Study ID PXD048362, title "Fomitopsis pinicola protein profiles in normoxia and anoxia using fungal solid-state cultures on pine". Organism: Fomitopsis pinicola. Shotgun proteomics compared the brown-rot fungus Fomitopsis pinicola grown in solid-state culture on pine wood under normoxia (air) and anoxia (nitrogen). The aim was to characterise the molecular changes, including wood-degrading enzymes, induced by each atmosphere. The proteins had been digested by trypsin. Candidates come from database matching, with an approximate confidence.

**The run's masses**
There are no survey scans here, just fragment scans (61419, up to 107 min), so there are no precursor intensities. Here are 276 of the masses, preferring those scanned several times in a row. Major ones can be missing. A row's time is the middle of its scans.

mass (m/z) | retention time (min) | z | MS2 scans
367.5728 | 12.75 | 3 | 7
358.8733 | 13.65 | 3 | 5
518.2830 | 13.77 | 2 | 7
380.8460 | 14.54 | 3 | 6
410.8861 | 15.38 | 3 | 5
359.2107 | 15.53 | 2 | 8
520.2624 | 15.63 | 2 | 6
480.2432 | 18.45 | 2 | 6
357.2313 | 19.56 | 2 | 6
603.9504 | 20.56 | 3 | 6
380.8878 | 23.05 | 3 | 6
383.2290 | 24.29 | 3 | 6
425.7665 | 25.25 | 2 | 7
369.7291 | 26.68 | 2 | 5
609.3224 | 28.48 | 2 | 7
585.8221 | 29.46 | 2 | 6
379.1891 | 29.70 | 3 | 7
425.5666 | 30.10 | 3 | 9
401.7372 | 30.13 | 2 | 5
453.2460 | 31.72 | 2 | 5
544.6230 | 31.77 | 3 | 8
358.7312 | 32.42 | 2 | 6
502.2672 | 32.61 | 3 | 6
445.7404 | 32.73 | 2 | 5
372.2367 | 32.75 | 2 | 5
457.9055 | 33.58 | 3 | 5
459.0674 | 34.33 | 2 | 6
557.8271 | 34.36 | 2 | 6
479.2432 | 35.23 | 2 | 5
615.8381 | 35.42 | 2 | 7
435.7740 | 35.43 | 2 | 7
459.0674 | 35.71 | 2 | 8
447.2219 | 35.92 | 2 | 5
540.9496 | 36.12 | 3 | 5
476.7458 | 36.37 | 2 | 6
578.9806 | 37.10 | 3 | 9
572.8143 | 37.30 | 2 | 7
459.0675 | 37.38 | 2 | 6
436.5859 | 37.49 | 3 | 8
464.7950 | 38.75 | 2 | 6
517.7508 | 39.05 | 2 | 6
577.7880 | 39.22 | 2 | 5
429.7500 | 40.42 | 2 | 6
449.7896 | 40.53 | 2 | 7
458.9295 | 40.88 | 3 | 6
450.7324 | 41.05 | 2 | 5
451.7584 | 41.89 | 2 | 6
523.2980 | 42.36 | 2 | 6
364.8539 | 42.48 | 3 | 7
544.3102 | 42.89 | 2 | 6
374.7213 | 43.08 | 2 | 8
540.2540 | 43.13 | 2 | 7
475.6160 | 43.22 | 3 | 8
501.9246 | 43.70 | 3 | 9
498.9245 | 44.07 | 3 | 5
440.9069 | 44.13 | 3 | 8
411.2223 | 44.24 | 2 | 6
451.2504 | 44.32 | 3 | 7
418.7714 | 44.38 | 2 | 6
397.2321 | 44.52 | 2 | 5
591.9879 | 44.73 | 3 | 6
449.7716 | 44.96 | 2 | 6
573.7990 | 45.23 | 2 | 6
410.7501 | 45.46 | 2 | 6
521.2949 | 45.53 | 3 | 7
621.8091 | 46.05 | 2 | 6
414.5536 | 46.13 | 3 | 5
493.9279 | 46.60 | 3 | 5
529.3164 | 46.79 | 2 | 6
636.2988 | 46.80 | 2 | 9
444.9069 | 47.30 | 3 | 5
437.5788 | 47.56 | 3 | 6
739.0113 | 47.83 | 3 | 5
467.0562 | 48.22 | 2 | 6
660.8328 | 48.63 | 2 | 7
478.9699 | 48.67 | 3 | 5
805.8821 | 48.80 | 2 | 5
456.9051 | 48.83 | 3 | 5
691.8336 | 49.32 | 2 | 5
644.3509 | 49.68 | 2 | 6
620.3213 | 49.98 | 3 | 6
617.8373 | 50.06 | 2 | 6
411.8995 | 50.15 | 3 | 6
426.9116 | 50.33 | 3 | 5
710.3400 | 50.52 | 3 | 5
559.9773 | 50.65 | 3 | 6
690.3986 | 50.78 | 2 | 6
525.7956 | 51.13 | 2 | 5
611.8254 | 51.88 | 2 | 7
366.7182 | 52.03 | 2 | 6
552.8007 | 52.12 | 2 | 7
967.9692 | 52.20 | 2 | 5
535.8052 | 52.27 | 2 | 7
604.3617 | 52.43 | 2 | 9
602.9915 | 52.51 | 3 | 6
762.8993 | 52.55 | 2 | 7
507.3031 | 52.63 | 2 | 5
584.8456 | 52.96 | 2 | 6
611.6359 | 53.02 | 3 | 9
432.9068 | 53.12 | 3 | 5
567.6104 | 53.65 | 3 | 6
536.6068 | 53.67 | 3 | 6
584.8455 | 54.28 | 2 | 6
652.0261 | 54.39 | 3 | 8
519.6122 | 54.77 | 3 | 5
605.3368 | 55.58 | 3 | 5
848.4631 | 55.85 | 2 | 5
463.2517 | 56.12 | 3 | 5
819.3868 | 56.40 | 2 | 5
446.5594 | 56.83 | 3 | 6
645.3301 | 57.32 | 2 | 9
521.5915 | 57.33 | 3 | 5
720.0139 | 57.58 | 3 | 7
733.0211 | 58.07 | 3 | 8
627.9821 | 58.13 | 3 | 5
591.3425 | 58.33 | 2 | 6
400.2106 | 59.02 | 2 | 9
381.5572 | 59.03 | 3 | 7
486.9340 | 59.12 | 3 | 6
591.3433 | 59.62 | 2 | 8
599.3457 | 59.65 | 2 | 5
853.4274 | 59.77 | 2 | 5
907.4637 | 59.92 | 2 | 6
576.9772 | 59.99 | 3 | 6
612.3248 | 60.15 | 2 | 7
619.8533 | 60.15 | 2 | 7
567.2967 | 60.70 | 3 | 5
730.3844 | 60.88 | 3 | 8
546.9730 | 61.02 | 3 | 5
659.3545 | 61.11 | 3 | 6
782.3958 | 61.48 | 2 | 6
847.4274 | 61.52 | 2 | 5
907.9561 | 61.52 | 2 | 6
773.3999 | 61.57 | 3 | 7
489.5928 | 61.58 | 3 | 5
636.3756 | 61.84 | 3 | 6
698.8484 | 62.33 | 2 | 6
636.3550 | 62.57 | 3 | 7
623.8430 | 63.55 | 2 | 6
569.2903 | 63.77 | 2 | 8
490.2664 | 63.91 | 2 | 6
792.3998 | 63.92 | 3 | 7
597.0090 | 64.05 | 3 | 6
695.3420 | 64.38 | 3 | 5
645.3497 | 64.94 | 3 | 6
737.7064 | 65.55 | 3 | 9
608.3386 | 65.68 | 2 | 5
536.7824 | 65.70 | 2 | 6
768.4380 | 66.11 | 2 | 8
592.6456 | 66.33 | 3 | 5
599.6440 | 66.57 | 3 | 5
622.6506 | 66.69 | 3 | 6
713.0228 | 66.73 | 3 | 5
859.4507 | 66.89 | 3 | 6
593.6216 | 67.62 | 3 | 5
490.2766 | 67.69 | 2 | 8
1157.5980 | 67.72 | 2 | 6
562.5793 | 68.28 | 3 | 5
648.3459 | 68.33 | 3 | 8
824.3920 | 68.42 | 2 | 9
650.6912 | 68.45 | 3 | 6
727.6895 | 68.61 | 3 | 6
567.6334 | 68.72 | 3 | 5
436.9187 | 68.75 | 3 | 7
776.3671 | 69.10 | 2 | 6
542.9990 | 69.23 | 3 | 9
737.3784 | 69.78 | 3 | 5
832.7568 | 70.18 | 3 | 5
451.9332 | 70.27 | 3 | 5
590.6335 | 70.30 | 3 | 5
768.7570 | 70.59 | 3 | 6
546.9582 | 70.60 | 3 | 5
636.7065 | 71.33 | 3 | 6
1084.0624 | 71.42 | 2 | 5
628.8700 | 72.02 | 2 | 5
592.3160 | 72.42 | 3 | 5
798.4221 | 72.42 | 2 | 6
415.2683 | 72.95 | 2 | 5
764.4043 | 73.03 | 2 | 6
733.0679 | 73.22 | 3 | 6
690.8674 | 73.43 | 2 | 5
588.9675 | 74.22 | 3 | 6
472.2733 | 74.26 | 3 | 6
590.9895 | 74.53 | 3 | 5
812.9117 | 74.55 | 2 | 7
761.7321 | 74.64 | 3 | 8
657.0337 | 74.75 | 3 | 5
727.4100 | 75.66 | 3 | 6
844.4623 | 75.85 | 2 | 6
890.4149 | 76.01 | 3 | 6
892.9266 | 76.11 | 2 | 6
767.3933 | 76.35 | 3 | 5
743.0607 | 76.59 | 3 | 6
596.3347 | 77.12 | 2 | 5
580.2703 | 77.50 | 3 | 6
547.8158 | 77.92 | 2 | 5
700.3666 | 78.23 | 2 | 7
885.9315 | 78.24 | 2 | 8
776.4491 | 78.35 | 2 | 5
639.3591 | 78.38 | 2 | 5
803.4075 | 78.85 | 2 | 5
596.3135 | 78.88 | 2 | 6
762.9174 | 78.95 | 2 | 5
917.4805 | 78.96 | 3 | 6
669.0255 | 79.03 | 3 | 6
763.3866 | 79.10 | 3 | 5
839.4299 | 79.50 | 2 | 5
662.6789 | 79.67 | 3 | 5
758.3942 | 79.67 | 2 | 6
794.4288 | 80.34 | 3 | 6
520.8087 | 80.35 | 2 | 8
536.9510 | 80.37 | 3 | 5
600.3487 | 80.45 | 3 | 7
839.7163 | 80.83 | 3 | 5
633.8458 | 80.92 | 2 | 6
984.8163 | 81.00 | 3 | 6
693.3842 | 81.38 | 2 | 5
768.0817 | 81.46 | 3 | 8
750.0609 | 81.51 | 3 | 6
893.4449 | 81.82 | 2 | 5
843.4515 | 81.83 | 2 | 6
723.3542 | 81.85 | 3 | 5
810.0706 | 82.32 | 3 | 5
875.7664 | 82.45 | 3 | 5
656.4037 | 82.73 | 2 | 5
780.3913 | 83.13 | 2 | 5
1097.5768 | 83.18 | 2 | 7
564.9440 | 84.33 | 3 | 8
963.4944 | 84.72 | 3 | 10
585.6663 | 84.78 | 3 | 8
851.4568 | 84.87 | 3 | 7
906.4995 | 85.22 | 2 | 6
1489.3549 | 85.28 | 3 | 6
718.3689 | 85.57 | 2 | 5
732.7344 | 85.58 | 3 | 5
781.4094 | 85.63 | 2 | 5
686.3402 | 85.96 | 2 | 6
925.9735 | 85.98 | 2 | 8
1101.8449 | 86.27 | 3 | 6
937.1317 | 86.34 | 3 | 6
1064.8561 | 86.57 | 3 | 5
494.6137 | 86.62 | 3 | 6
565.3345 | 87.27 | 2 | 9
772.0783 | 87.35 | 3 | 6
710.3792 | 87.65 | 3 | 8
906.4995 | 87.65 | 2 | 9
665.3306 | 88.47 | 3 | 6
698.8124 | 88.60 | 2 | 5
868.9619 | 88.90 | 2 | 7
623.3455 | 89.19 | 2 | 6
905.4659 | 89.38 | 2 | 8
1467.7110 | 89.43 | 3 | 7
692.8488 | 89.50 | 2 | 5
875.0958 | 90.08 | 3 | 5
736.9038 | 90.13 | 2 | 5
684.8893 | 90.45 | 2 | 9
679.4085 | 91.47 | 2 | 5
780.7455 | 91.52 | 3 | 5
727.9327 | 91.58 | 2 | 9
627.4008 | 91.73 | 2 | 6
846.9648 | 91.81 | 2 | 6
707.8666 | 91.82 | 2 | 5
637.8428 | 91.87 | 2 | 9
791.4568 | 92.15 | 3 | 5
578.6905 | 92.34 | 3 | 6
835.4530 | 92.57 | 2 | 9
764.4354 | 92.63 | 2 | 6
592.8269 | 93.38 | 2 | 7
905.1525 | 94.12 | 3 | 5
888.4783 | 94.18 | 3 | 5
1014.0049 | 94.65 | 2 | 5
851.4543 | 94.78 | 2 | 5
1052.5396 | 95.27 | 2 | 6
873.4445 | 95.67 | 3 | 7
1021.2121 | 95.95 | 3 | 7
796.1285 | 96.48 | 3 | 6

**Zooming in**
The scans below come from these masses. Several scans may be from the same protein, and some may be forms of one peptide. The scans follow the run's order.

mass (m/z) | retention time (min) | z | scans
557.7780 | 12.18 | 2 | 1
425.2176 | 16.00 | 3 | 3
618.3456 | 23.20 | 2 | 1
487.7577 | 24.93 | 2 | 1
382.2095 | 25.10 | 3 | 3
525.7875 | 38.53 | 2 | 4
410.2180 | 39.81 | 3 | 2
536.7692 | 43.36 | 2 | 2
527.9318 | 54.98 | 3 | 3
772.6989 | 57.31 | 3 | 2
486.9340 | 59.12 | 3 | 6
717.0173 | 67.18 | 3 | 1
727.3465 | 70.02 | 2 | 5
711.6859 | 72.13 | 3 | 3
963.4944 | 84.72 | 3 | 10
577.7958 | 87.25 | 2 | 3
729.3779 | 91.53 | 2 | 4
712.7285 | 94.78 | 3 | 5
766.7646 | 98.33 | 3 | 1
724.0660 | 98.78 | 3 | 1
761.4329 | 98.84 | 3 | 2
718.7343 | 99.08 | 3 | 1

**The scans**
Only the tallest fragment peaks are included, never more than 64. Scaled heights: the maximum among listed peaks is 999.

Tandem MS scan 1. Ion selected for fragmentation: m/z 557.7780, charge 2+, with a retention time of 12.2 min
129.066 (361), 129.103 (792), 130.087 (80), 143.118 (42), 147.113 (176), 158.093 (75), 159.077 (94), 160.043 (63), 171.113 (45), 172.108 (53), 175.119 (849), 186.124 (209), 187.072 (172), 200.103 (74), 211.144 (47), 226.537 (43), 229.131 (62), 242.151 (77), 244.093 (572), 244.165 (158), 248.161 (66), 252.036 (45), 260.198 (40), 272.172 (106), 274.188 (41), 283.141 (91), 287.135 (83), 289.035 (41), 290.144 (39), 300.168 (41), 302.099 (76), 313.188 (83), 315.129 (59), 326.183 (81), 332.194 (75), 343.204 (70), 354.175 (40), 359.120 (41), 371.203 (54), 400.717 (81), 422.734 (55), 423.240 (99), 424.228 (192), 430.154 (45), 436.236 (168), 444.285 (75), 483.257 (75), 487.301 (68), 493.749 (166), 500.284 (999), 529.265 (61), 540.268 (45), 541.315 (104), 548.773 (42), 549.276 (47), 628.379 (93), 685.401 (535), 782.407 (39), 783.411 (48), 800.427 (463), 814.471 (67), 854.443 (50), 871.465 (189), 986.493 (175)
Peak annotations: 129.066: b2+; 158.093: y1-NH3+; 159.077: internal AD-CO; 175.119: y1+; 186.124: internal GK; 187.072: internal AD; 211.144: internal PL; 244.093: b3+; 287.135: a4+; 290.144: y2+; 302.099: internal DAD; 315.129: b4+; 343.204: y6++; 359.120: internal DADG; 400.717: y7++; 430.154: b5+; 436.236: y8++; 483.257: y4-NH3+; 493.749: y9++; 500.284: y4+; 529.265: y10++; 548.773: prec-H2O++; 549.276: prec-H2O++ M+1; 628.379: y5+; 685.401: y6+; 800.427: y7+; 854.443: y8-NH3+; 871.465: y8+; 986.493: y9+
Candidate sequences:
- GADADGKPLDR (0.99)

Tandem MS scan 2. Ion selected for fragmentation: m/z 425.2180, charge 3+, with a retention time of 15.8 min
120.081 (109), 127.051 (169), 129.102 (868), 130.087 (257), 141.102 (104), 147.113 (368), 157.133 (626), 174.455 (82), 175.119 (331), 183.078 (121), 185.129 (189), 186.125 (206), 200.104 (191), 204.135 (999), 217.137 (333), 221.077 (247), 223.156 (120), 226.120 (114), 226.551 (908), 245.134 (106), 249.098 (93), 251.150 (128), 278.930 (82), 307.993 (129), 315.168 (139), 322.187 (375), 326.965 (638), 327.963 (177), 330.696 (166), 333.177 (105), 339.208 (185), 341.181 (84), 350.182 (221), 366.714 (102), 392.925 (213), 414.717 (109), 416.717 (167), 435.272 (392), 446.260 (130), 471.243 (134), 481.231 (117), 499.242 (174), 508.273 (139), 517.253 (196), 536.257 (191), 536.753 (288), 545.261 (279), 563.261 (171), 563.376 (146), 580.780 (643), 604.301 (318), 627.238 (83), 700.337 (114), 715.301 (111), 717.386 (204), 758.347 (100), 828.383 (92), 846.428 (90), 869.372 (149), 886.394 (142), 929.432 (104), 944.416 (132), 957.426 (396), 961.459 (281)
Peak annotations: 129.102: y1-H2O+; 130.087: y1-NH3+; 147.113: y1+; 157.133: a2+; 185.129: b2+; 186.125: y2-H2O+; 204.135: y2+; 315.168: y3-H2O+; 333.177: y3+; 414.717: y7-H2O++; 446.260: y4+; 471.243: b8++; 481.231: y8++; 536.257: y9-H2O++; 536.753: y9-NH3++; 545.261: y9++; 580.780: y10++; 717.386: y6+; 828.383: b7+; 846.428: y7+; 961.459: y8+
Candidate sequences:
- LAQDERDLEGK (0.99)

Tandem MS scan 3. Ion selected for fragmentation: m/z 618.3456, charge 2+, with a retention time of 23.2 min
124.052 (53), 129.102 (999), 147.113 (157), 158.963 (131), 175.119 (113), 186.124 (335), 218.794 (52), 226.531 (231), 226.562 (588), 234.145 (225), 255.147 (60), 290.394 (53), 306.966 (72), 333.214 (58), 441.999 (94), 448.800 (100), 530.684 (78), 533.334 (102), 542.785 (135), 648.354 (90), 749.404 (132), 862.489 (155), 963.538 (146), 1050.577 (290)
Peak annotations: 129.102: y1-H2O+; 147.113: y1+; 186.124: b2+; 234.145: y2+; 255.147: b3-H2O+; 333.214: y3+; 533.334: y5+; 648.354: y6+; 749.404: y7+; 862.489: y8+; 963.538: y9+; 1050.577: y10+
Candidate sequences:
- GKSTLTDSLVSK (0.99)

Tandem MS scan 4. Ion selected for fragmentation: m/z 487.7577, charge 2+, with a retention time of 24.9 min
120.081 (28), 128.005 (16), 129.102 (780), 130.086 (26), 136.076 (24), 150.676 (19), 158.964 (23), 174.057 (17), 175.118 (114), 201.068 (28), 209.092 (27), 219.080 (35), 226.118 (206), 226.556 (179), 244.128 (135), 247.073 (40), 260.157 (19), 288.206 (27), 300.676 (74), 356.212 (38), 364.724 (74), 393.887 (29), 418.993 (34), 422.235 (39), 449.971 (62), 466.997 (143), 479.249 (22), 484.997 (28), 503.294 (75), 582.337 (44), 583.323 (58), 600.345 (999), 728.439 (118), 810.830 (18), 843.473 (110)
Peak annotations: 175.118: y1+; 219.080: a2+; 244.128: internal DK; 247.073: b2+; 288.206: y2+; 300.676: y5++; 356.212: y6-NH3++; 364.724: y6++; 422.235: y7++; 479.249: prec-NH3++; 503.294: y4+; 582.337: y5-H2O+; 583.323: y5-NH3+; 600.345: y5+; 728.439: y6+; 843.473: y7+
Candidate sequences:
- MDKPTNIR (0.99)

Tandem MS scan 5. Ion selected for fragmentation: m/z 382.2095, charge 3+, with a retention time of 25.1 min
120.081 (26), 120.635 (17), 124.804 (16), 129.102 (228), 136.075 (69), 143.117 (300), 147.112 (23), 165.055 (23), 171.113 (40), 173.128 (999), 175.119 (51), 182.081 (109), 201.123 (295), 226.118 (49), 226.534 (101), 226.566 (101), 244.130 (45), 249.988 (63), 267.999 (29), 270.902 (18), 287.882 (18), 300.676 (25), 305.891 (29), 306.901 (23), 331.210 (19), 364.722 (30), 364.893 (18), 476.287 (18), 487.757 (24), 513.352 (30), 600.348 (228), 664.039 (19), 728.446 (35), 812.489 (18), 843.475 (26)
Compared with scan 4, this peptide measures about 170.11 Da heavier. Shared peaks include scan 4's y1+, y5+, y5++, y6+, y6++ and y7+.
Peak annotations: 143.117: a2+; 171.113: b2+; 175.119: y1+; 300.676: y5++; 364.722: y6++; 487.757: y8++; 600.348: y5+; 728.446: y6+; 843.475: y7+
Candidate sequences:
- GLMDKPTNIR (0.99)

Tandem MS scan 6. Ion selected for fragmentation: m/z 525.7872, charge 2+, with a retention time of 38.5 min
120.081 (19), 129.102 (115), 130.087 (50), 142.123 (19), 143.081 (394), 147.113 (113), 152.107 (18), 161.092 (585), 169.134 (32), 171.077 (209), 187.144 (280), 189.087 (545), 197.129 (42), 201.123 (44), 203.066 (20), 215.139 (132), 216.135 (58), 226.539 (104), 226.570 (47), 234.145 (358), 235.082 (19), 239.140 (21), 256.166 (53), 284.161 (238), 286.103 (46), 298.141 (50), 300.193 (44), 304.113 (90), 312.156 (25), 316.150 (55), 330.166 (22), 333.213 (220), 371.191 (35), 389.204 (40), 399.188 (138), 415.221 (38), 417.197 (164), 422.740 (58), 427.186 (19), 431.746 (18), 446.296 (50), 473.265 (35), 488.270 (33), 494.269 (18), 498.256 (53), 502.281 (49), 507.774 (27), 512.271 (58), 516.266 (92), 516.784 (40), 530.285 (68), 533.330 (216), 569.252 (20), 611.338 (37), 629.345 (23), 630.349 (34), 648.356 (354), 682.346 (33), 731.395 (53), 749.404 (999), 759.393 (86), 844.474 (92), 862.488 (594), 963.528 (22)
Relative to scan 3, the neutral mass is about 185.12 Da lighter. Shared peaks include scan 3's y1+, y2+, y3+, y5+, y6+, y7+, y8+ and y9+.
Peak annotations: 129.102: y1-H2O+; 130.087: y1-NH3+; 147.113: y1+; 161.092: a2+; 171.077: b2-H2O+; 187.144: internal TL-CO; 189.087: b2+; 197.129: internal TL-H2O; 201.123: internal SL; 203.066: internal DS; 215.139: internal TL; 216.135: y2-H2O+; 234.145: y2+; 284.161: b3-H2O+; 286.103: internal TDS-H2O; 298.141: internal DSL-H2O; 300.193: internal SLV; 304.113: internal TDS; 312.156: internal LTD-H2O; 316.150: internal DSL; 330.166: internal LTD; 333.213: y3+; 415.221: internal DSLV; 417.197: internal LTDS; 422.740: y8-H2O++; 431.746: y8++; 446.296: y4+; 473.265: y9-H2O++; 516.784: prec-H2O++; 533.330: y5+; 630.349: y6-H2O+; 648.356: y6+; 731.395: y7-H2O+; 749.404: y7+; 844.474: y8-H2O+; 862.488: y8+; 963.528: y9+
Candidate sequences:
- STLTDSLVSK (0.99)

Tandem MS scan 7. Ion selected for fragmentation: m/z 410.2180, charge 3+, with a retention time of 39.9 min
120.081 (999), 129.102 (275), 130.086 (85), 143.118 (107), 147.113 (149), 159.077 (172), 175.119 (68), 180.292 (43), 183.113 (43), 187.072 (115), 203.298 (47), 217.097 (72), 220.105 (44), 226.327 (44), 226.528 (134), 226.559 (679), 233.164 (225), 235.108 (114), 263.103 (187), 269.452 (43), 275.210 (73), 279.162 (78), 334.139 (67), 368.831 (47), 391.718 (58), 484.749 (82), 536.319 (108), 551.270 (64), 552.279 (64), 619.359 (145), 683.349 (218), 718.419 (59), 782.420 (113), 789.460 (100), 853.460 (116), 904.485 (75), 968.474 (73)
Peak annotations: 120.081: Imm-F; 129.102: y1-H2O+; 130.086: y1-NH3+; 147.113: y1+; 159.077: internal DA-CO; 187.072: internal DA; 233.164: a2+; 235.108: internal FD-CO; 263.103: internal FD; 275.210: y2+; 334.139: internal FDA; 391.718: y6++; 484.749: y8++; 536.319: y4+; 619.359: y5-CH4SO+; 683.349: y5+; 782.420: y6+; 789.460: y7-CH4SO+; 853.460: y7+; 904.485: y8-CH4SO+; 968.474: y8+
Candidate sequences:
- IFDAVM[Oxidation]NFKK (0.99)

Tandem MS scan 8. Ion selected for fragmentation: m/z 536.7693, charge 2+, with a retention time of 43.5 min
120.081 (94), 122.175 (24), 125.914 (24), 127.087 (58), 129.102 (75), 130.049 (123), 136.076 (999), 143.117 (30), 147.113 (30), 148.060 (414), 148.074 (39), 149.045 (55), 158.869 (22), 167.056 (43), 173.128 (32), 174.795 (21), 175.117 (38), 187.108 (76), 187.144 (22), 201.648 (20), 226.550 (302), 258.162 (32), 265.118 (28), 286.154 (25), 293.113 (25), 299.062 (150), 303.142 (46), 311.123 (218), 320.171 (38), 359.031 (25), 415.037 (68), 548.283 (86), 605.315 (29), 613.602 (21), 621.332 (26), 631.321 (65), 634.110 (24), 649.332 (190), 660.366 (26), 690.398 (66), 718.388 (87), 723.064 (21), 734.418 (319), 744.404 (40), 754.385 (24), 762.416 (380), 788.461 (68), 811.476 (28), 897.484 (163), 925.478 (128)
Peak annotations: 130.049: y1-H2O+; 136.076: Imm-Y; 148.060: y1+; 293.113: y2-H2O+; 303.142: b2-NH3+; 311.123: y2+; 320.171: b2+; 548.283: b4+; 621.332: a5+; 631.321: b5-H2O+; 649.332: b5+; 734.418: a6+; 744.404: b6-H2O+; 762.416: b6+; 897.484: a7+; 925.478: b7+
Candidate sequences:
- YRVETLYE (0.99)

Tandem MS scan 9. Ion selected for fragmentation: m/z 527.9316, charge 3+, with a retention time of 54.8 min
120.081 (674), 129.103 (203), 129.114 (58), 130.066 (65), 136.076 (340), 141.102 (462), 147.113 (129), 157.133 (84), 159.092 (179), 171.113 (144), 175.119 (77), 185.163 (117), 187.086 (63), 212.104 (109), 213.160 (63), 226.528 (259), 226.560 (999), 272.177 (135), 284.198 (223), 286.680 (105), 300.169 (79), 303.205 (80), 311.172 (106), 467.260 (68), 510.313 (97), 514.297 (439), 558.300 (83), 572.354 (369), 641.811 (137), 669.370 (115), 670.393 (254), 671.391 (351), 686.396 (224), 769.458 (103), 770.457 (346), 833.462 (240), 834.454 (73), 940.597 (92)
Peak annotations: 120.081: Imm-F; 129.103: y1-H2O+; 129.114: Imm-R; 136.076: Imm-Y; 147.113: y1+; 159.092: Imm-W; 272.177: a2+; 286.680: y5++; 300.169: b2+; 572.354: y5+; 641.811: y11++; 669.370: y6-NH3+; 686.396: y6+; 833.462: y7+
Candidate sequences:
- LWGDNYFNPATRK (0.90)
Further peaks fit a co-eluting peptide: IGIVGVPNVGK, 2+, precursor 526.83. Ions: 171.113: b2+; 284.198: b3+; 303.205: y3+; 514.297: y5+; 670.393: y7+; 769.458: y8+

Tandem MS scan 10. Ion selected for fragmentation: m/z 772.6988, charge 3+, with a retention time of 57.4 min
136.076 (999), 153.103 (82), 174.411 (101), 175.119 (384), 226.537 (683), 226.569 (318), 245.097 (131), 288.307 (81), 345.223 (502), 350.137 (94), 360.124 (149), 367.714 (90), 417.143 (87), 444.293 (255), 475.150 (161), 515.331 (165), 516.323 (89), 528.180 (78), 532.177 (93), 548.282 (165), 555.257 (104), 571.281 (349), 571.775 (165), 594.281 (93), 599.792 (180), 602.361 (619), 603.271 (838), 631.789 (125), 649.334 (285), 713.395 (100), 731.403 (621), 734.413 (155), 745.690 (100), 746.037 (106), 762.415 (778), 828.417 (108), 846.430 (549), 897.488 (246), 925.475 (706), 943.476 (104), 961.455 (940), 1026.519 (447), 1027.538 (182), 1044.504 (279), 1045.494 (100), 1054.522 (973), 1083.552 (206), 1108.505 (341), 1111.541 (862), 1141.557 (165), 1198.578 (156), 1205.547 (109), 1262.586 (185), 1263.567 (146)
Compared with scan 8, this peptide measures about 1243.55 Da heavier. The peaks in common include that scan's b4+, b5+, b6+ and b7+.
Peak annotations: 136.076: Imm-Y; 175.119: y1+; 245.097: internal PM[Oxidation]; 345.223: y3+; 350.137: internal YEG; 360.124: internal PM[Oxidation]D; 417.143: internal GPM[Oxidation]D; 444.293: y4+; 475.150: internal PM[Oxidation]DD; 515.331: y5+; 548.282: b4+; 571.281: y11-CH4SO++; 599.792: y12-CH4SO++; 602.361: y6+; 603.271: y11++; 631.789: y12++; 649.334: b5+; 713.395: y7-H2O+; 731.403: y7+; 762.415: b6+; 828.417: y8-H2O+; 846.430: y8+; 897.488: a7+; 925.475: b7+; 961.455: y9+; 1026.519: a8+; 1054.522: b8+; 1083.552: a9+; 1108.505: y10+; 1111.541: b9+; 1205.547: y11+
Candidate sequences:
- YRVETLYEGPM[Oxidation]DDESAVGIR (0.99)

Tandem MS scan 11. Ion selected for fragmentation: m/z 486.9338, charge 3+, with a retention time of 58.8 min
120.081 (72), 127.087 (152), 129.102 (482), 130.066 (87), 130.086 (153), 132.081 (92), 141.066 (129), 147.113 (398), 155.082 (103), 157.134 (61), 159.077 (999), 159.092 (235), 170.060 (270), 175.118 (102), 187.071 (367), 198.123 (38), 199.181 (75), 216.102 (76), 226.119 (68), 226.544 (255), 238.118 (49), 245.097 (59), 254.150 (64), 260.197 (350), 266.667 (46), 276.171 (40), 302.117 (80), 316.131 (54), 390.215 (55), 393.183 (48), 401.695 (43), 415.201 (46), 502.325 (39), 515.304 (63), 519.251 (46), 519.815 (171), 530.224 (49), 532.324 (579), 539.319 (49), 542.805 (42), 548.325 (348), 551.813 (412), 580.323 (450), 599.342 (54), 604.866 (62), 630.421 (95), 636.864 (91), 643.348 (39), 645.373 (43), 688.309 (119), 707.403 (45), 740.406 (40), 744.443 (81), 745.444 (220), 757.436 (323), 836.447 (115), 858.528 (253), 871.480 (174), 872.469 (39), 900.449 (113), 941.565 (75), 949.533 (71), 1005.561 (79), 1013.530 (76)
Peak annotations: 127.087: internal GP-CO; 129.102: y1-H2O+; 130.086: y1-NH3+; 147.113: y1+; 155.082: internal GP; 159.077: a2+; 187.071: b2+; 245.097: internal PM[Oxidation]; 260.197: y2+; 302.117: internal GPM[Oxidation]; 415.201: internal IGPM[Oxidation]; 502.325: y4+; 519.815: y9-CH4SO++; 542.805: y9-H2O++; 548.325: y10-CH4SO++; 551.813: y9++; 580.323: y10++; 604.866: y11-CH4SO++; 630.421: y5+; 636.864: y11++; 745.444: y6+; 858.528: y7+; 941.565: y8-CH4SO+; 1005.561: y8+
Candidate sequences:
- DAIGPM[Oxidation]LDKLEIK (0.98)

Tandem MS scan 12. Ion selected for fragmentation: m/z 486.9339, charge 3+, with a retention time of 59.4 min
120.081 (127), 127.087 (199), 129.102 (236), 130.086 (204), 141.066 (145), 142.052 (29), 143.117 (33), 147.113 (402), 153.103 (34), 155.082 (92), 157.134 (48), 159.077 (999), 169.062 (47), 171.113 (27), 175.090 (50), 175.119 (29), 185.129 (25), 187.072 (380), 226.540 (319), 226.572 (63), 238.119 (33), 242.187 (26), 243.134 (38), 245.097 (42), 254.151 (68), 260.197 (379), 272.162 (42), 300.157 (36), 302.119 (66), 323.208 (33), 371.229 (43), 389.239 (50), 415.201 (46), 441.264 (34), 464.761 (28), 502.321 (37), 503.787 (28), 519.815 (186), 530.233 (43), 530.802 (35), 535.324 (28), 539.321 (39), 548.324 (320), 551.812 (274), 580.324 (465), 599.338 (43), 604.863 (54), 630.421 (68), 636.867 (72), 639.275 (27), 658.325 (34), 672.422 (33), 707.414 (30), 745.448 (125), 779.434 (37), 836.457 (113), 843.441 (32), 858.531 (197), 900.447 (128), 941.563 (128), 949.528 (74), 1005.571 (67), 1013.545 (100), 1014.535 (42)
Same precursor as scan 11. Recurring here: that scan's y4+, y5+, y6+, y7+, y8+, y9++, y10++ and y11++.
Peak annotations: 127.087: internal GP-CO; 129.102: y1-H2O+; 130.086: y1-NH3+; 143.117: internal IG-CO; 147.113: y1+; 155.082: internal GP; 157.134: internal AI-CO; 159.077: a2+; 169.062: b2-H2O+; 171.113: internal IG; 185.129: internal AI; 187.072: b2+; 242.187: y2-H2O+; 243.134: internal LE; 245.097: internal PM[Oxidation]; 260.197: y2+; 272.162: a3+; 300.157: b3+; 302.119: internal GPM[Oxidation]; 371.229: y3-H2O+; 389.239: y3+; 415.201: internal IGPM[Oxidation]; 502.321: y4+; 519.815: y9-CH4SO++; 548.324: y10-CH4SO++; 551.812: y9++; 580.324: y10++; 604.863: y11-CH4SO++; 630.421: y5+; 636.867: y11++; 745.448: y6+; 858.531: y7+; 941.563: y8-CH4SO+; 1005.571: y8+
Candidate sequences:
- DAIGPM[Oxidation]LDKLEIK (0.99)

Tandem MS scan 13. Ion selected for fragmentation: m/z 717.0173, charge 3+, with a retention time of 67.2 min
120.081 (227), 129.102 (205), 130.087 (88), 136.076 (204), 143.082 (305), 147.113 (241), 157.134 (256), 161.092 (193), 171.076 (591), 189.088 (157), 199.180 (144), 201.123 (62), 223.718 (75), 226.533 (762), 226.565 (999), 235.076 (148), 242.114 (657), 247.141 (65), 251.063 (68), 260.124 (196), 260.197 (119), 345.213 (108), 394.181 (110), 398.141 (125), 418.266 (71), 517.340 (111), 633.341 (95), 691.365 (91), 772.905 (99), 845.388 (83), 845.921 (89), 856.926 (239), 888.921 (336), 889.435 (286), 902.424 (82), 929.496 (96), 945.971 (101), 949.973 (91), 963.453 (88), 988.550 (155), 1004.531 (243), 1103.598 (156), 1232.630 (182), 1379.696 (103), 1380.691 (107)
Peak annotations: 120.081: Imm-F; 129.102: y1-H2O+; 130.087: y1-NH3+; 136.076: Imm-Y; 147.113: y1+; 161.092: a2+; 171.076: b2-H2O+; 189.088: b2+; 201.123: y4-NH3++; 235.076: internal SM[Oxidation]; 242.114: b3-H2O+; 260.124: b3+; 260.197: y2+; 398.141: internal SM[Oxidation]Y; 418.266: y4+; 517.340: y5+; 856.926: y15-CH4SO++; 888.921: y15++; 1004.531: y9+; 1103.598: y10+; 1232.630: y11+; 1379.696: y12+; 1380.691: y12+ M+1
Candidate sequences:
- STAISM[Oxidation]YFEVDKEDVSAIK (0.99)

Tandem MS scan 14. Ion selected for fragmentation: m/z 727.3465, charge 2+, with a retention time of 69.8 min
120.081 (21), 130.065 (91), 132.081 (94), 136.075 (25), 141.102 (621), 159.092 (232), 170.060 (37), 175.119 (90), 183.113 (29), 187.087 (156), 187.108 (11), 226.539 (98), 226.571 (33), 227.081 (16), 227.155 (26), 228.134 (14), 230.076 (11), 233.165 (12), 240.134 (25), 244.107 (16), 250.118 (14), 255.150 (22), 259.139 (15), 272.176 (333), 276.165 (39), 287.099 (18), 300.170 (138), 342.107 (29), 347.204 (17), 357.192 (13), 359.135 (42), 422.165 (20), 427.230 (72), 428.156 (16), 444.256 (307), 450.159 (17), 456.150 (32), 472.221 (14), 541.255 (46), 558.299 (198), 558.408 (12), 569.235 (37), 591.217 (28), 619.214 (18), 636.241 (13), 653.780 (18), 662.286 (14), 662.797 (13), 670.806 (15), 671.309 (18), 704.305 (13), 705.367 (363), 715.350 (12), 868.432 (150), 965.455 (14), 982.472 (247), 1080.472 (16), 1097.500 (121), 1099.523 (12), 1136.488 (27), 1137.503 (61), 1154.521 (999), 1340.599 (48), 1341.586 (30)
Relative to scan 9, the neutral mass is about 128.09 Da lighter. Recurring here: scan 9's b2+. Shifted by that mass: scan 9's y5+ to 444.256 (y4+ here), y6+ to 558.299 (y5+ here), y7+ to 705.367 (y6+ here).
Peak annotations: 120.081: Imm-F; 136.075: Imm-Y; 159.092: Imm-W; 175.119: y1+; 230.076: internal DN; 244.107: internal WG; 259.139: y2-NH3+; 272.176: a2+; 276.165: y2+; 287.099: internal GDN; 300.170: b2+; 347.204: y3+; 357.192: b3+; 359.135: internal WGD; 427.230: y4-NH3+; 444.256: y4+; 450.159: internal GDNY; 472.221: b4+; 558.299: y5+; 569.235: b5-NH3+; 662.286: y11-NH3++; 670.806: y11++; 671.309: y11++ M+1; 705.367: y6+; 868.432: y7+; 965.455: y8-NH3+; 982.472: y8+; 1080.472: y9-NH3+; 1097.500: y9+; 1137.503: y10-NH3+; 1154.521: y10+; 1340.599: y11+
Candidate sequences:
- LWGDNYFNPATR (0.99)

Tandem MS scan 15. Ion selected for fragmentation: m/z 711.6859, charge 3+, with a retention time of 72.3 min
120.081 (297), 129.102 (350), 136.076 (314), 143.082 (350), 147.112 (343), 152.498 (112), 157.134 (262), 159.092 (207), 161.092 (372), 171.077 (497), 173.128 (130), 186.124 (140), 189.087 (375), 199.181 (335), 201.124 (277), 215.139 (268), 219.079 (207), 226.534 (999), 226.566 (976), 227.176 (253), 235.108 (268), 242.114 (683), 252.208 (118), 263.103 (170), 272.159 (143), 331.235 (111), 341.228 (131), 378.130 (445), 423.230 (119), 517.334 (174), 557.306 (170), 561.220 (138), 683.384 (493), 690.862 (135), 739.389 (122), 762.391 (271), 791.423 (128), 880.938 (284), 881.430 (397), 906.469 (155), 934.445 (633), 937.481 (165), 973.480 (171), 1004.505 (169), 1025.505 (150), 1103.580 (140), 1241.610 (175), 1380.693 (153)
Against scan 13, this peptide measures about 15.99 Da lighter. The peaks in common include scan 13's b2+, y1+, y5+ and y10+. Shifted by that mass, divided by the ion's charge: that scan's y15++ to 880.938.
Peak annotations: 120.081: Imm-F; 129.102: y1-H2O+; 136.076: Imm-Y; 147.112: y1+; 161.092: a2+; 171.077: b2-H2O+; 189.087: b2+; 201.124: y4-NH3++; 242.114: b3-H2O+; 272.159: internal AIS; 331.235: y3+; 517.334: y5+; 880.938: y15++; 937.481: y16++; 1103.580: y10+
Candidate sequences:
- STAISMYFEVDKEDVSAIK (0.90)

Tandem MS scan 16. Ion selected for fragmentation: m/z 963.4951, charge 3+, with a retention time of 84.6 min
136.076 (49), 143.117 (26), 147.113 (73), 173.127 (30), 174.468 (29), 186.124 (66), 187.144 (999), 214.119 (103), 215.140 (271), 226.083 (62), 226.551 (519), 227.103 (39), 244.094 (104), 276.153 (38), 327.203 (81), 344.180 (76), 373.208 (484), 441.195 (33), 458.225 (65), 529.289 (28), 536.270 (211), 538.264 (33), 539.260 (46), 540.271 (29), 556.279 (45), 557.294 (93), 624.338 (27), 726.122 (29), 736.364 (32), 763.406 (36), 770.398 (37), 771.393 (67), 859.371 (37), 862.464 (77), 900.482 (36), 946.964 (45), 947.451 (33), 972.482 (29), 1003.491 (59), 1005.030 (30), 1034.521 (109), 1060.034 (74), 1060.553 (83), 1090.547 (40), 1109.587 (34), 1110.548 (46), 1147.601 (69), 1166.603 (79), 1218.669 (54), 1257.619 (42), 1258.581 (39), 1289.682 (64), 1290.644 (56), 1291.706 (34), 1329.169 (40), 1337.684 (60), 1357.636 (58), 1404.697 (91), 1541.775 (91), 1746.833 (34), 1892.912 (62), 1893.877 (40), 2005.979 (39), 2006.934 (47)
Peak annotations: 136.076: Imm-Y; 147.113: y1+; 186.124: internal NV-CO; 187.144: a2+; 214.119: internal NV; 215.140: b2+; 226.083: internal EN-H2O; 227.103: internal PE; 244.094: internal EN; 276.153: y2+; 327.203: internal NVI; 344.180: b3+; 373.208: y3+; 441.195: b4-NH3+; 458.225: b4+; 536.270: y4+; 540.271: b5-NH3+; 557.294: b5+; 763.406: y6+; 770.398: b7+; 771.393: y14++; 862.464: y7+; 946.964: y17++; 1003.491: y18++; 1034.521: y9+; 1060.034: y19++; 1109.587: y20++; 1147.601: y10+; 1166.603: y21++; 1289.682: y12+; 1329.169: y24-NH3++; 1337.684: y24++; 1404.697: y13+; 1541.775: y14+; 1892.912: y17+; 2005.979: y18+
Candidate sequences:
- TIENVNVIISTYHDAALGDVQVYPEK (0.99)

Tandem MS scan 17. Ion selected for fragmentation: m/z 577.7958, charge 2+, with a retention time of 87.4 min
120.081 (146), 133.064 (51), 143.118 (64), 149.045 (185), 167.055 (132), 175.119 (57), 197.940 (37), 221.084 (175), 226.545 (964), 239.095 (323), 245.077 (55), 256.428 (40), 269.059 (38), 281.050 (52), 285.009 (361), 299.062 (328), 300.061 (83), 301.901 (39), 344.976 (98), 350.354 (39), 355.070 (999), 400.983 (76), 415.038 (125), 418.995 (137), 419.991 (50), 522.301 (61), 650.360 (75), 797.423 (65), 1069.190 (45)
Peak annotations: 120.081: Imm-F; 175.119: y1+; 245.077: b2+; 522.301: y4+; 650.360: y5+; 797.423: y6+
Candidate sequences:
- EDLFQSFLR (0.90)

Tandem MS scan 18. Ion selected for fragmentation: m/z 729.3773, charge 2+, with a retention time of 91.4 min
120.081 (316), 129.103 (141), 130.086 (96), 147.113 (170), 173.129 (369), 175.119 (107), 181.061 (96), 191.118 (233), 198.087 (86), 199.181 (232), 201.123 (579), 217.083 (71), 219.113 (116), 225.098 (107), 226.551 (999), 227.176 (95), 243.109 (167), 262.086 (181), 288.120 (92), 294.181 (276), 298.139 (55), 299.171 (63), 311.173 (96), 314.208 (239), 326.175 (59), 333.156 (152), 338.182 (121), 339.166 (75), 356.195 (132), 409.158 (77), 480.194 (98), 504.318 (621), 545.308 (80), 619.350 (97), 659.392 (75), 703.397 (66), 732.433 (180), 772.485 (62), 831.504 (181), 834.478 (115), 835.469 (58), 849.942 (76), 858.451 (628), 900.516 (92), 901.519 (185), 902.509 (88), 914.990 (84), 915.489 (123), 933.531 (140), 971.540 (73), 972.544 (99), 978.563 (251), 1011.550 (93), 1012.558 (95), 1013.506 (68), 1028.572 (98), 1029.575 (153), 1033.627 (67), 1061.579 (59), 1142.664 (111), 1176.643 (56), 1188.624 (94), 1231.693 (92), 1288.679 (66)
Peak annotations: 120.081: Imm-F; 129.103: y1-H2O+; 130.086: y1-NH3+; 147.113: y1+; 191.118: a2+; 219.113: b2+; 294.181: y2+; 333.156: b3+; 409.158: internal FNM[Oxidation]; 480.194: b4+; 504.318: y4+; 619.350: y5+; 732.433: y6+; 831.504: y7+; 978.563: y8+
Candidate sequences:
- AFNM[Oxidation]FVLDPIFK (0.99)
Further peaks fit a co-eluting peptide: TVLIQELINNVAK, 2+, precursor 727.93. Ions: 201.123: b2+; 314.208: b3+; 545.308: y5+; 900.516: y8+; 1028.572: y9+

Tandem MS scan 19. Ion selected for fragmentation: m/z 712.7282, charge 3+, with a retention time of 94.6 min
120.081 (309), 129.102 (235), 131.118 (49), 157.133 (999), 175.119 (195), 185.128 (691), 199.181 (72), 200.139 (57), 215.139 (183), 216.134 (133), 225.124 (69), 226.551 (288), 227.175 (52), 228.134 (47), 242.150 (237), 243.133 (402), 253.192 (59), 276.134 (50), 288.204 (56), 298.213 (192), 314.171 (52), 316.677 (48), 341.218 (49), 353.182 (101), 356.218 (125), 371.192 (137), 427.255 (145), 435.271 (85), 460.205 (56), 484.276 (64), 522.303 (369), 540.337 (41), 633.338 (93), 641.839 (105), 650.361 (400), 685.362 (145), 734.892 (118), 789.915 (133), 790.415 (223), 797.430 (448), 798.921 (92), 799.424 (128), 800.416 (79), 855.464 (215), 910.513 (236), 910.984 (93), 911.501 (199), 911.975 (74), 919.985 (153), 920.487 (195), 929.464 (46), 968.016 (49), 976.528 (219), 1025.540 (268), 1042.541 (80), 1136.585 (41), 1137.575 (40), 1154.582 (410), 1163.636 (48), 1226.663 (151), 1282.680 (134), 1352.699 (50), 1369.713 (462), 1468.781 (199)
Relative to scan 17, this peptide measures about 981.59 Da heavier. Shared peaks include scan 17's y1+, y4+, y5+ and y6+. Shifted by that mass: scan 17's b2+ to 1226.663 (b11+ here).
Peak annotations: 120.081: Imm-F; 157.133: a2+; 175.119: y1+; 185.128: b2+; 199.181: internal LL-CO; 200.139: internal QV-CO; 215.139: internal LE-CO; 216.134: internal SK; 225.124: internal LE-H2O; 227.175: internal LL; 228.134: internal QV; 242.150: internal LQ; 243.133: internal LE; 276.134: internal FQ; 288.204: y2+; 298.213: b3+; 316.677: y5-H2O++; 341.218: internal LQV; 353.182: internal ELQ-H2O; 356.218: internal LLE; 371.192: internal ELQ; 427.255: b4+; 435.271: y3+; 460.205: internal SKED; 484.276: internal LELQ; 522.303: y4+; 540.337: b5+; 633.338: y5-NH3+; 641.839: y10++; 650.361: y5+; 685.362: y11++; 734.892: y12++; 789.915: y13-H2O++; 790.415: y13-NH3++; 797.430: y6+; 798.921: y13++; 799.424: b14-NH3++; 855.464: y14++; 910.513: y7+; 910.984: y15-H2O++; 919.985: y15++; 920.487: y15++ M+1; 968.016: y16-NH3++; 976.528: y16++; 1025.540: y8+; 1154.582: y9+; 1226.663: b11+; 1282.680: y10+; 1369.713: y11+; 1468.781: y12+
Candidate sequences:
- ALLELQVSKEDLFQSFLR (0.99)

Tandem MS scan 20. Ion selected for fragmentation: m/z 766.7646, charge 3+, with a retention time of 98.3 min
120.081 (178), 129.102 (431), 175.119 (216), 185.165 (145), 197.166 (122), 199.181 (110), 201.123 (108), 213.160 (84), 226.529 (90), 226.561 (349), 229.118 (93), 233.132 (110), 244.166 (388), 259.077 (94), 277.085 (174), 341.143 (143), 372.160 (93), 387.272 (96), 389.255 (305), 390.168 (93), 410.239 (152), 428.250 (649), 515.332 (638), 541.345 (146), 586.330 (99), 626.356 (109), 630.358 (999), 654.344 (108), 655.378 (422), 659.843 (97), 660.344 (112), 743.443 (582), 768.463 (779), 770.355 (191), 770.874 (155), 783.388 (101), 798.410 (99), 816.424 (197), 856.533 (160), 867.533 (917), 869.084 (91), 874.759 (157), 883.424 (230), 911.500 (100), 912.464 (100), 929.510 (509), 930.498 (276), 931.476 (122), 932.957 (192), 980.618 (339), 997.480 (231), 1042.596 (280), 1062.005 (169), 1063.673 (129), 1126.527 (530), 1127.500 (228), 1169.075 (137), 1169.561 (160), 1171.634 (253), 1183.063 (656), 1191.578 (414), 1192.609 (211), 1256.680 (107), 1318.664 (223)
Peak annotations: 120.081: Imm-F; 129.102: y1-H2O+; 244.166: y2+; 372.160: internal LEM[Oxidation]-H2O; 389.255: b3+; 390.168: internal LEM[Oxidation]; 410.239: y4-H2O+; 428.250: y4+; 586.330: b11++; 655.378: y6+; 659.843: b12++; 660.344: b12++ M+1; 768.463: y7+; 798.410: b8-H2O+; 816.424: b8+; 867.533: y8+; 911.500: b9-H2O+; 929.510: b9+; 980.618: y9+; 1042.596: b10+; 1171.634: b11+; 1256.680: y11+; 1318.664: b12+
Candidate sequences:
- KFLPAGDSLLEM[Oxidation]IVINLPSPK (0.99)

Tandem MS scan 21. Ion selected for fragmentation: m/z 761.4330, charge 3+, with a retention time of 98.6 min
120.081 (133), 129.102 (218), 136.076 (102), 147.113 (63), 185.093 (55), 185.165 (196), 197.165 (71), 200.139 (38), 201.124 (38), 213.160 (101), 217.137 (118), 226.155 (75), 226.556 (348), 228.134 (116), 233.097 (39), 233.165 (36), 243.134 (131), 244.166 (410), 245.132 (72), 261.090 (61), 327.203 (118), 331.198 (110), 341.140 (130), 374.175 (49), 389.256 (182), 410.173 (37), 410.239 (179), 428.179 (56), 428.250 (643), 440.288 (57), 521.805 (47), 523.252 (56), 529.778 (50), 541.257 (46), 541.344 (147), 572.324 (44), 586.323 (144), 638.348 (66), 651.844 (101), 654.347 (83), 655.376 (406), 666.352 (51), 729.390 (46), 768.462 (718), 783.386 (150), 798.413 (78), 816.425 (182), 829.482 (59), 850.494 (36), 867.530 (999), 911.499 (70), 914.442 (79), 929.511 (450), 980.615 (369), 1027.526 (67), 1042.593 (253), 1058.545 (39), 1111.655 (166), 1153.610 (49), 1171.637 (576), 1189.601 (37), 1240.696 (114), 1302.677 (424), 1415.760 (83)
Relative to scan 20, this peptide measures about 15.99 Da lighter. The peaks in common include scan 20's b11+, b11++, y2+, y4+, y6+, y7+, y8+ and y9+. Moved by the same mass, divided by the ion's charge: that scan's b12+ to 1302.677, b12++ to 651.844, y11+ to 1240.696.
Peak annotations: 120.081: Imm-F; 129.102: y1-H2O+; 147.113: y1+; 185.093: internal PS; 185.165: internal IV-CO; 200.139: internal IN-CO; 201.124: internal SL; 213.160: internal IV; 217.137: internal MI-CO; 226.155: y2-H2O+; 228.134: internal IN; 233.097: internal EM-CO; 243.134: internal LE; 244.166: y2+; 245.132: internal MI; 261.090: internal EM; 327.203: internal VIN; 331.198: y3+; 374.175: internal LEM; 389.256: b3+; 410.239: y4-H2O+; 428.179: internal PAGDS; 428.250: y4+; 440.288: internal IVIN; 521.805: b10++; 586.323: b11++; 638.348: y6-NH3+; 651.844: b12++; 655.376: y6+; 729.390: b7+; 768.462: y7+; 798.413: b8-H2O+; 816.425: b8+; 867.530: y8+; 911.499: b9-H2O+; 929.511: b9+; 980.615: y9+; 1042.593: b10+; 1111.655: y10+; 1171.637: b11+; 1240.696: y11+; 1302.677: b12+; 1415.760: b13+
Candidate sequences:
- KFLPAGDSLLEMIVINLPSPK (0.99)

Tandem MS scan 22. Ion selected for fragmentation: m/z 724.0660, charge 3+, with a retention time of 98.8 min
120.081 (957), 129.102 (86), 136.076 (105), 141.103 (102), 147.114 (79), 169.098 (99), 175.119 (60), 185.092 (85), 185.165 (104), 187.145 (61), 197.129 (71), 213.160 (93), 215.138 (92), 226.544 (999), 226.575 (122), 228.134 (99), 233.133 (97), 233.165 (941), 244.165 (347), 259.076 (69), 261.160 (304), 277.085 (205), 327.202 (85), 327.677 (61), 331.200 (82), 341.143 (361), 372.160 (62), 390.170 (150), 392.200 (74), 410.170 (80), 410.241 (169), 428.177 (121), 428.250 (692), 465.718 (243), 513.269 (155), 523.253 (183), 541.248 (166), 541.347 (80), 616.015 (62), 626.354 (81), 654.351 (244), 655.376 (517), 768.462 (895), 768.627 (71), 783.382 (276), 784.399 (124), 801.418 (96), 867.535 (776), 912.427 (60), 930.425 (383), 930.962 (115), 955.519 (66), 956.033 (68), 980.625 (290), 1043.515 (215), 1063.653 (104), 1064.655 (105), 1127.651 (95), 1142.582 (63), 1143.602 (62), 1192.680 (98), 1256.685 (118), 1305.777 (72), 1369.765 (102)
Relative to scan 20, the neutral mass is about 128.10 Da lighter. The peaks in common include that scan's y2+, y4+, y6+, y7+, y8+, y9+ and y11+. Shifted by that mass: that scan's b3+ to 261.160 (b2+ here), b9+ to 801.418 (b8+ here).
Peak annotations: 120.081: Imm-F; 129.102: y1-H2O+; 141.103: internal PA-CO; 147.114: y1+; 169.098: internal PA; 185.092: internal PS; 185.165: internal IV-CO; 213.160: internal IV; 228.134: internal IN; 233.165: a2+; 244.165: y2+; 259.076: internal EM[Oxidation]-H2O; 261.160: b2+; 277.085: internal EM[Oxidation]; 327.202: internal VIN; 331.200: y3+; 341.143: internal PAGD; 372.160: internal LEM[Oxidation]-H2O; 390.170: internal LEM[Oxidation]; 410.241: y4-H2O+; 428.177: internal PAGDS; 428.250: y4+; 655.376: y6+; 768.462: y7+; 801.418: b8+; 867.535: y8+; 955.519: y18++; 980.625: y9+; 1063.653: y10-CH4SO+; 1064.655: y10-CH4SO+ M+1; 1127.651: y10+; 1256.685: y11+; 1305.777: y12-CH4SO+; 1369.765: y12+
Candidate sequences:
- FLPAGDSLLEM[Oxidation]IVINLPSPK (0.99)

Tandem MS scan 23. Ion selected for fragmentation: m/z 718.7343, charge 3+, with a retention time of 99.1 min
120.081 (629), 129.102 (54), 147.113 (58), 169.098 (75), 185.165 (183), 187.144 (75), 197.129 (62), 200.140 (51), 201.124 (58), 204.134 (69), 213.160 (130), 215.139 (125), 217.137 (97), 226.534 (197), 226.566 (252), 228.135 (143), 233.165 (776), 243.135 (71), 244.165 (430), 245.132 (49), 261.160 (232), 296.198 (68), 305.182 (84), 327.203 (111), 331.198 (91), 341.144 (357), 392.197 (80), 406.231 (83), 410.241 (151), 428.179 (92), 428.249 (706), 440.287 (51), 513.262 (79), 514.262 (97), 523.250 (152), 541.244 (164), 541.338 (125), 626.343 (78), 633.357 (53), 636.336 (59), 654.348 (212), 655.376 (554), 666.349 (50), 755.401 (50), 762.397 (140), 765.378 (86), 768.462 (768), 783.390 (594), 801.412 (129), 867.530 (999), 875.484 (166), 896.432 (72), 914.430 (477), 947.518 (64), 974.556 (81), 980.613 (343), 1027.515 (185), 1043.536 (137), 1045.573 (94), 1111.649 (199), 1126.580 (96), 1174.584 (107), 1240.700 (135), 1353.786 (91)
Against scan 22, the neutral mass is about 16.00 Da lighter. Recurring here: scan 22's y1+, y2+, y3+, y4+, y6+, y7+, y8+ and y9+. Shifted by that mass, divided by the ion's charge: that scan's y10+ to 1111.649, y11+ to 1240.700, y12+ to 1353.786, y18++ to 947.518.
Peak annotations: 120.081: Imm-F; 129.102: y1-H2O+; 147.113: y1+; 169.098: internal PA; 185.165: internal IV-CO; 200.140: internal IN-CO; 201.124: internal SL; 213.160: internal IV; 215.139: internal LE-CO; 217.137: internal MI-CO; 228.135: internal IN; 233.165: a2+; 243.135: internal LE; 244.165: y2+; 245.132: internal MI; 261.160: b2+; 327.203: internal VIN; 331.198: y3+; 341.144: internal PAGD; 410.241: y4-H2O+; 428.179: internal PAGDS; 428.249: y4+; 440.287: internal IVIN; 541.338: y5+; 655.376: y6+; 768.462: y7+; 801.412: b8+; 867.530: y8+; 947.518: y18++; 980.613: y9+; 1043.536: b10+; 1111.649: y10+; 1174.584: b11+; 1240.700: y11+; 1353.786: y12+
Candidate sequences:
- FLPAGDSLLEMIVINLPSPK (0.99)

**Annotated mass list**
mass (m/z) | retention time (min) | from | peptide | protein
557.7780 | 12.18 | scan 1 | GADADGKPLDR | Elongation factor 2 (S8E972)
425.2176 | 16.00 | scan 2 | LAQDERDLEGK | Elongation factor 2 (S8E972)
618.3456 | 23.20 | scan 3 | GKSTLTDSLVSK | Elongation factor 2 (S8E972)
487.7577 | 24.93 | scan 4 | MDKPTNIR | Elongation factor 2 (S8E972)
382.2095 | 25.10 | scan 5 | GLMDKPTNIR | Elongation factor 2 (S8E972)
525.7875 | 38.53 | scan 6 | STLTDSLVSK | Elongation factor 2 (S8E972)
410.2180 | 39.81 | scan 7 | IFDAVM[Oxidation]NFKK | Elongation factor 2 (S8E972)
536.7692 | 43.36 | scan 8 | YRVETLYE | Elongation factor 2 (S8E972)
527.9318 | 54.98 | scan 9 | LWGDNYFNPATRK | Elongation factor 2 (S8E972)
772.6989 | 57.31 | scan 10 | YRVETLYEGPM[Oxidation]DDESAVGIR | Elongation factor 2 (S8E972)
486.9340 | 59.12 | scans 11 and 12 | DAIGPM[Oxidation]LDKLEIK | Elongation factor 2 (S8E972)
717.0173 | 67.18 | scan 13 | STAISM[Oxidation]YFEVDKEDVSAIK | Elongation factor 2 (S8E972)
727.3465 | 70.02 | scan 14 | LWGDNYFNPATR | Elongation factor 2 (S8E972)
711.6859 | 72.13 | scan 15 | STAISMYFEVDKEDVSAIK | Elongation factor 2 (S8E972)
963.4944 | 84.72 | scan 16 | TIENVNVIISTYHDAALGDVQVYPEK | Elongation factor 2 (S8E972)
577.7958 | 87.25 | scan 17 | EDLFQSFLR | Elongation factor 2 (S8E972)
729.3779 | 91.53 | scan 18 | AFNM[Oxidation]FVLDPIFK | Elongation factor 2 (S8E972)
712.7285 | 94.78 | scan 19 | ALLELQVSKEDLFQSFLR | Elongation factor 2 (S8E972)
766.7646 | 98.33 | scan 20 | KFLPAGDSLLEM[Oxidation]IVINLPSPK | Elongation factor 2 (S8E972)
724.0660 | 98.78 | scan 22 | FLPAGDSLLEM[Oxidation]IVINLPSPK | Elongation factor 2 (S8E972)
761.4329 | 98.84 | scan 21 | KFLPAGDSLLEMIVINLPSPK | Elongation factor 2 (S8E972)
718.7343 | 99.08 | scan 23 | FLPAGDSLLEMIVINLPSPK | Elongation factor 2 (S8E972)

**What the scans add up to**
- Scans 1, 2, 3, 4, 5, 6, 7, 8, 9, 10, 11, 12, 13, 14, 15, 16, 17, 18, 19, 20, 21, 22 and 23: 19 peptides of Elongation factor 2 (FOMPIDRAFT_1023239, S8E972, Fomitopsis schrenkii). These scans cover residues 11-20, 31-42, 72-90, 163-206, 244-256, 261-317, 326-346 and 351-370 of its 842 residues.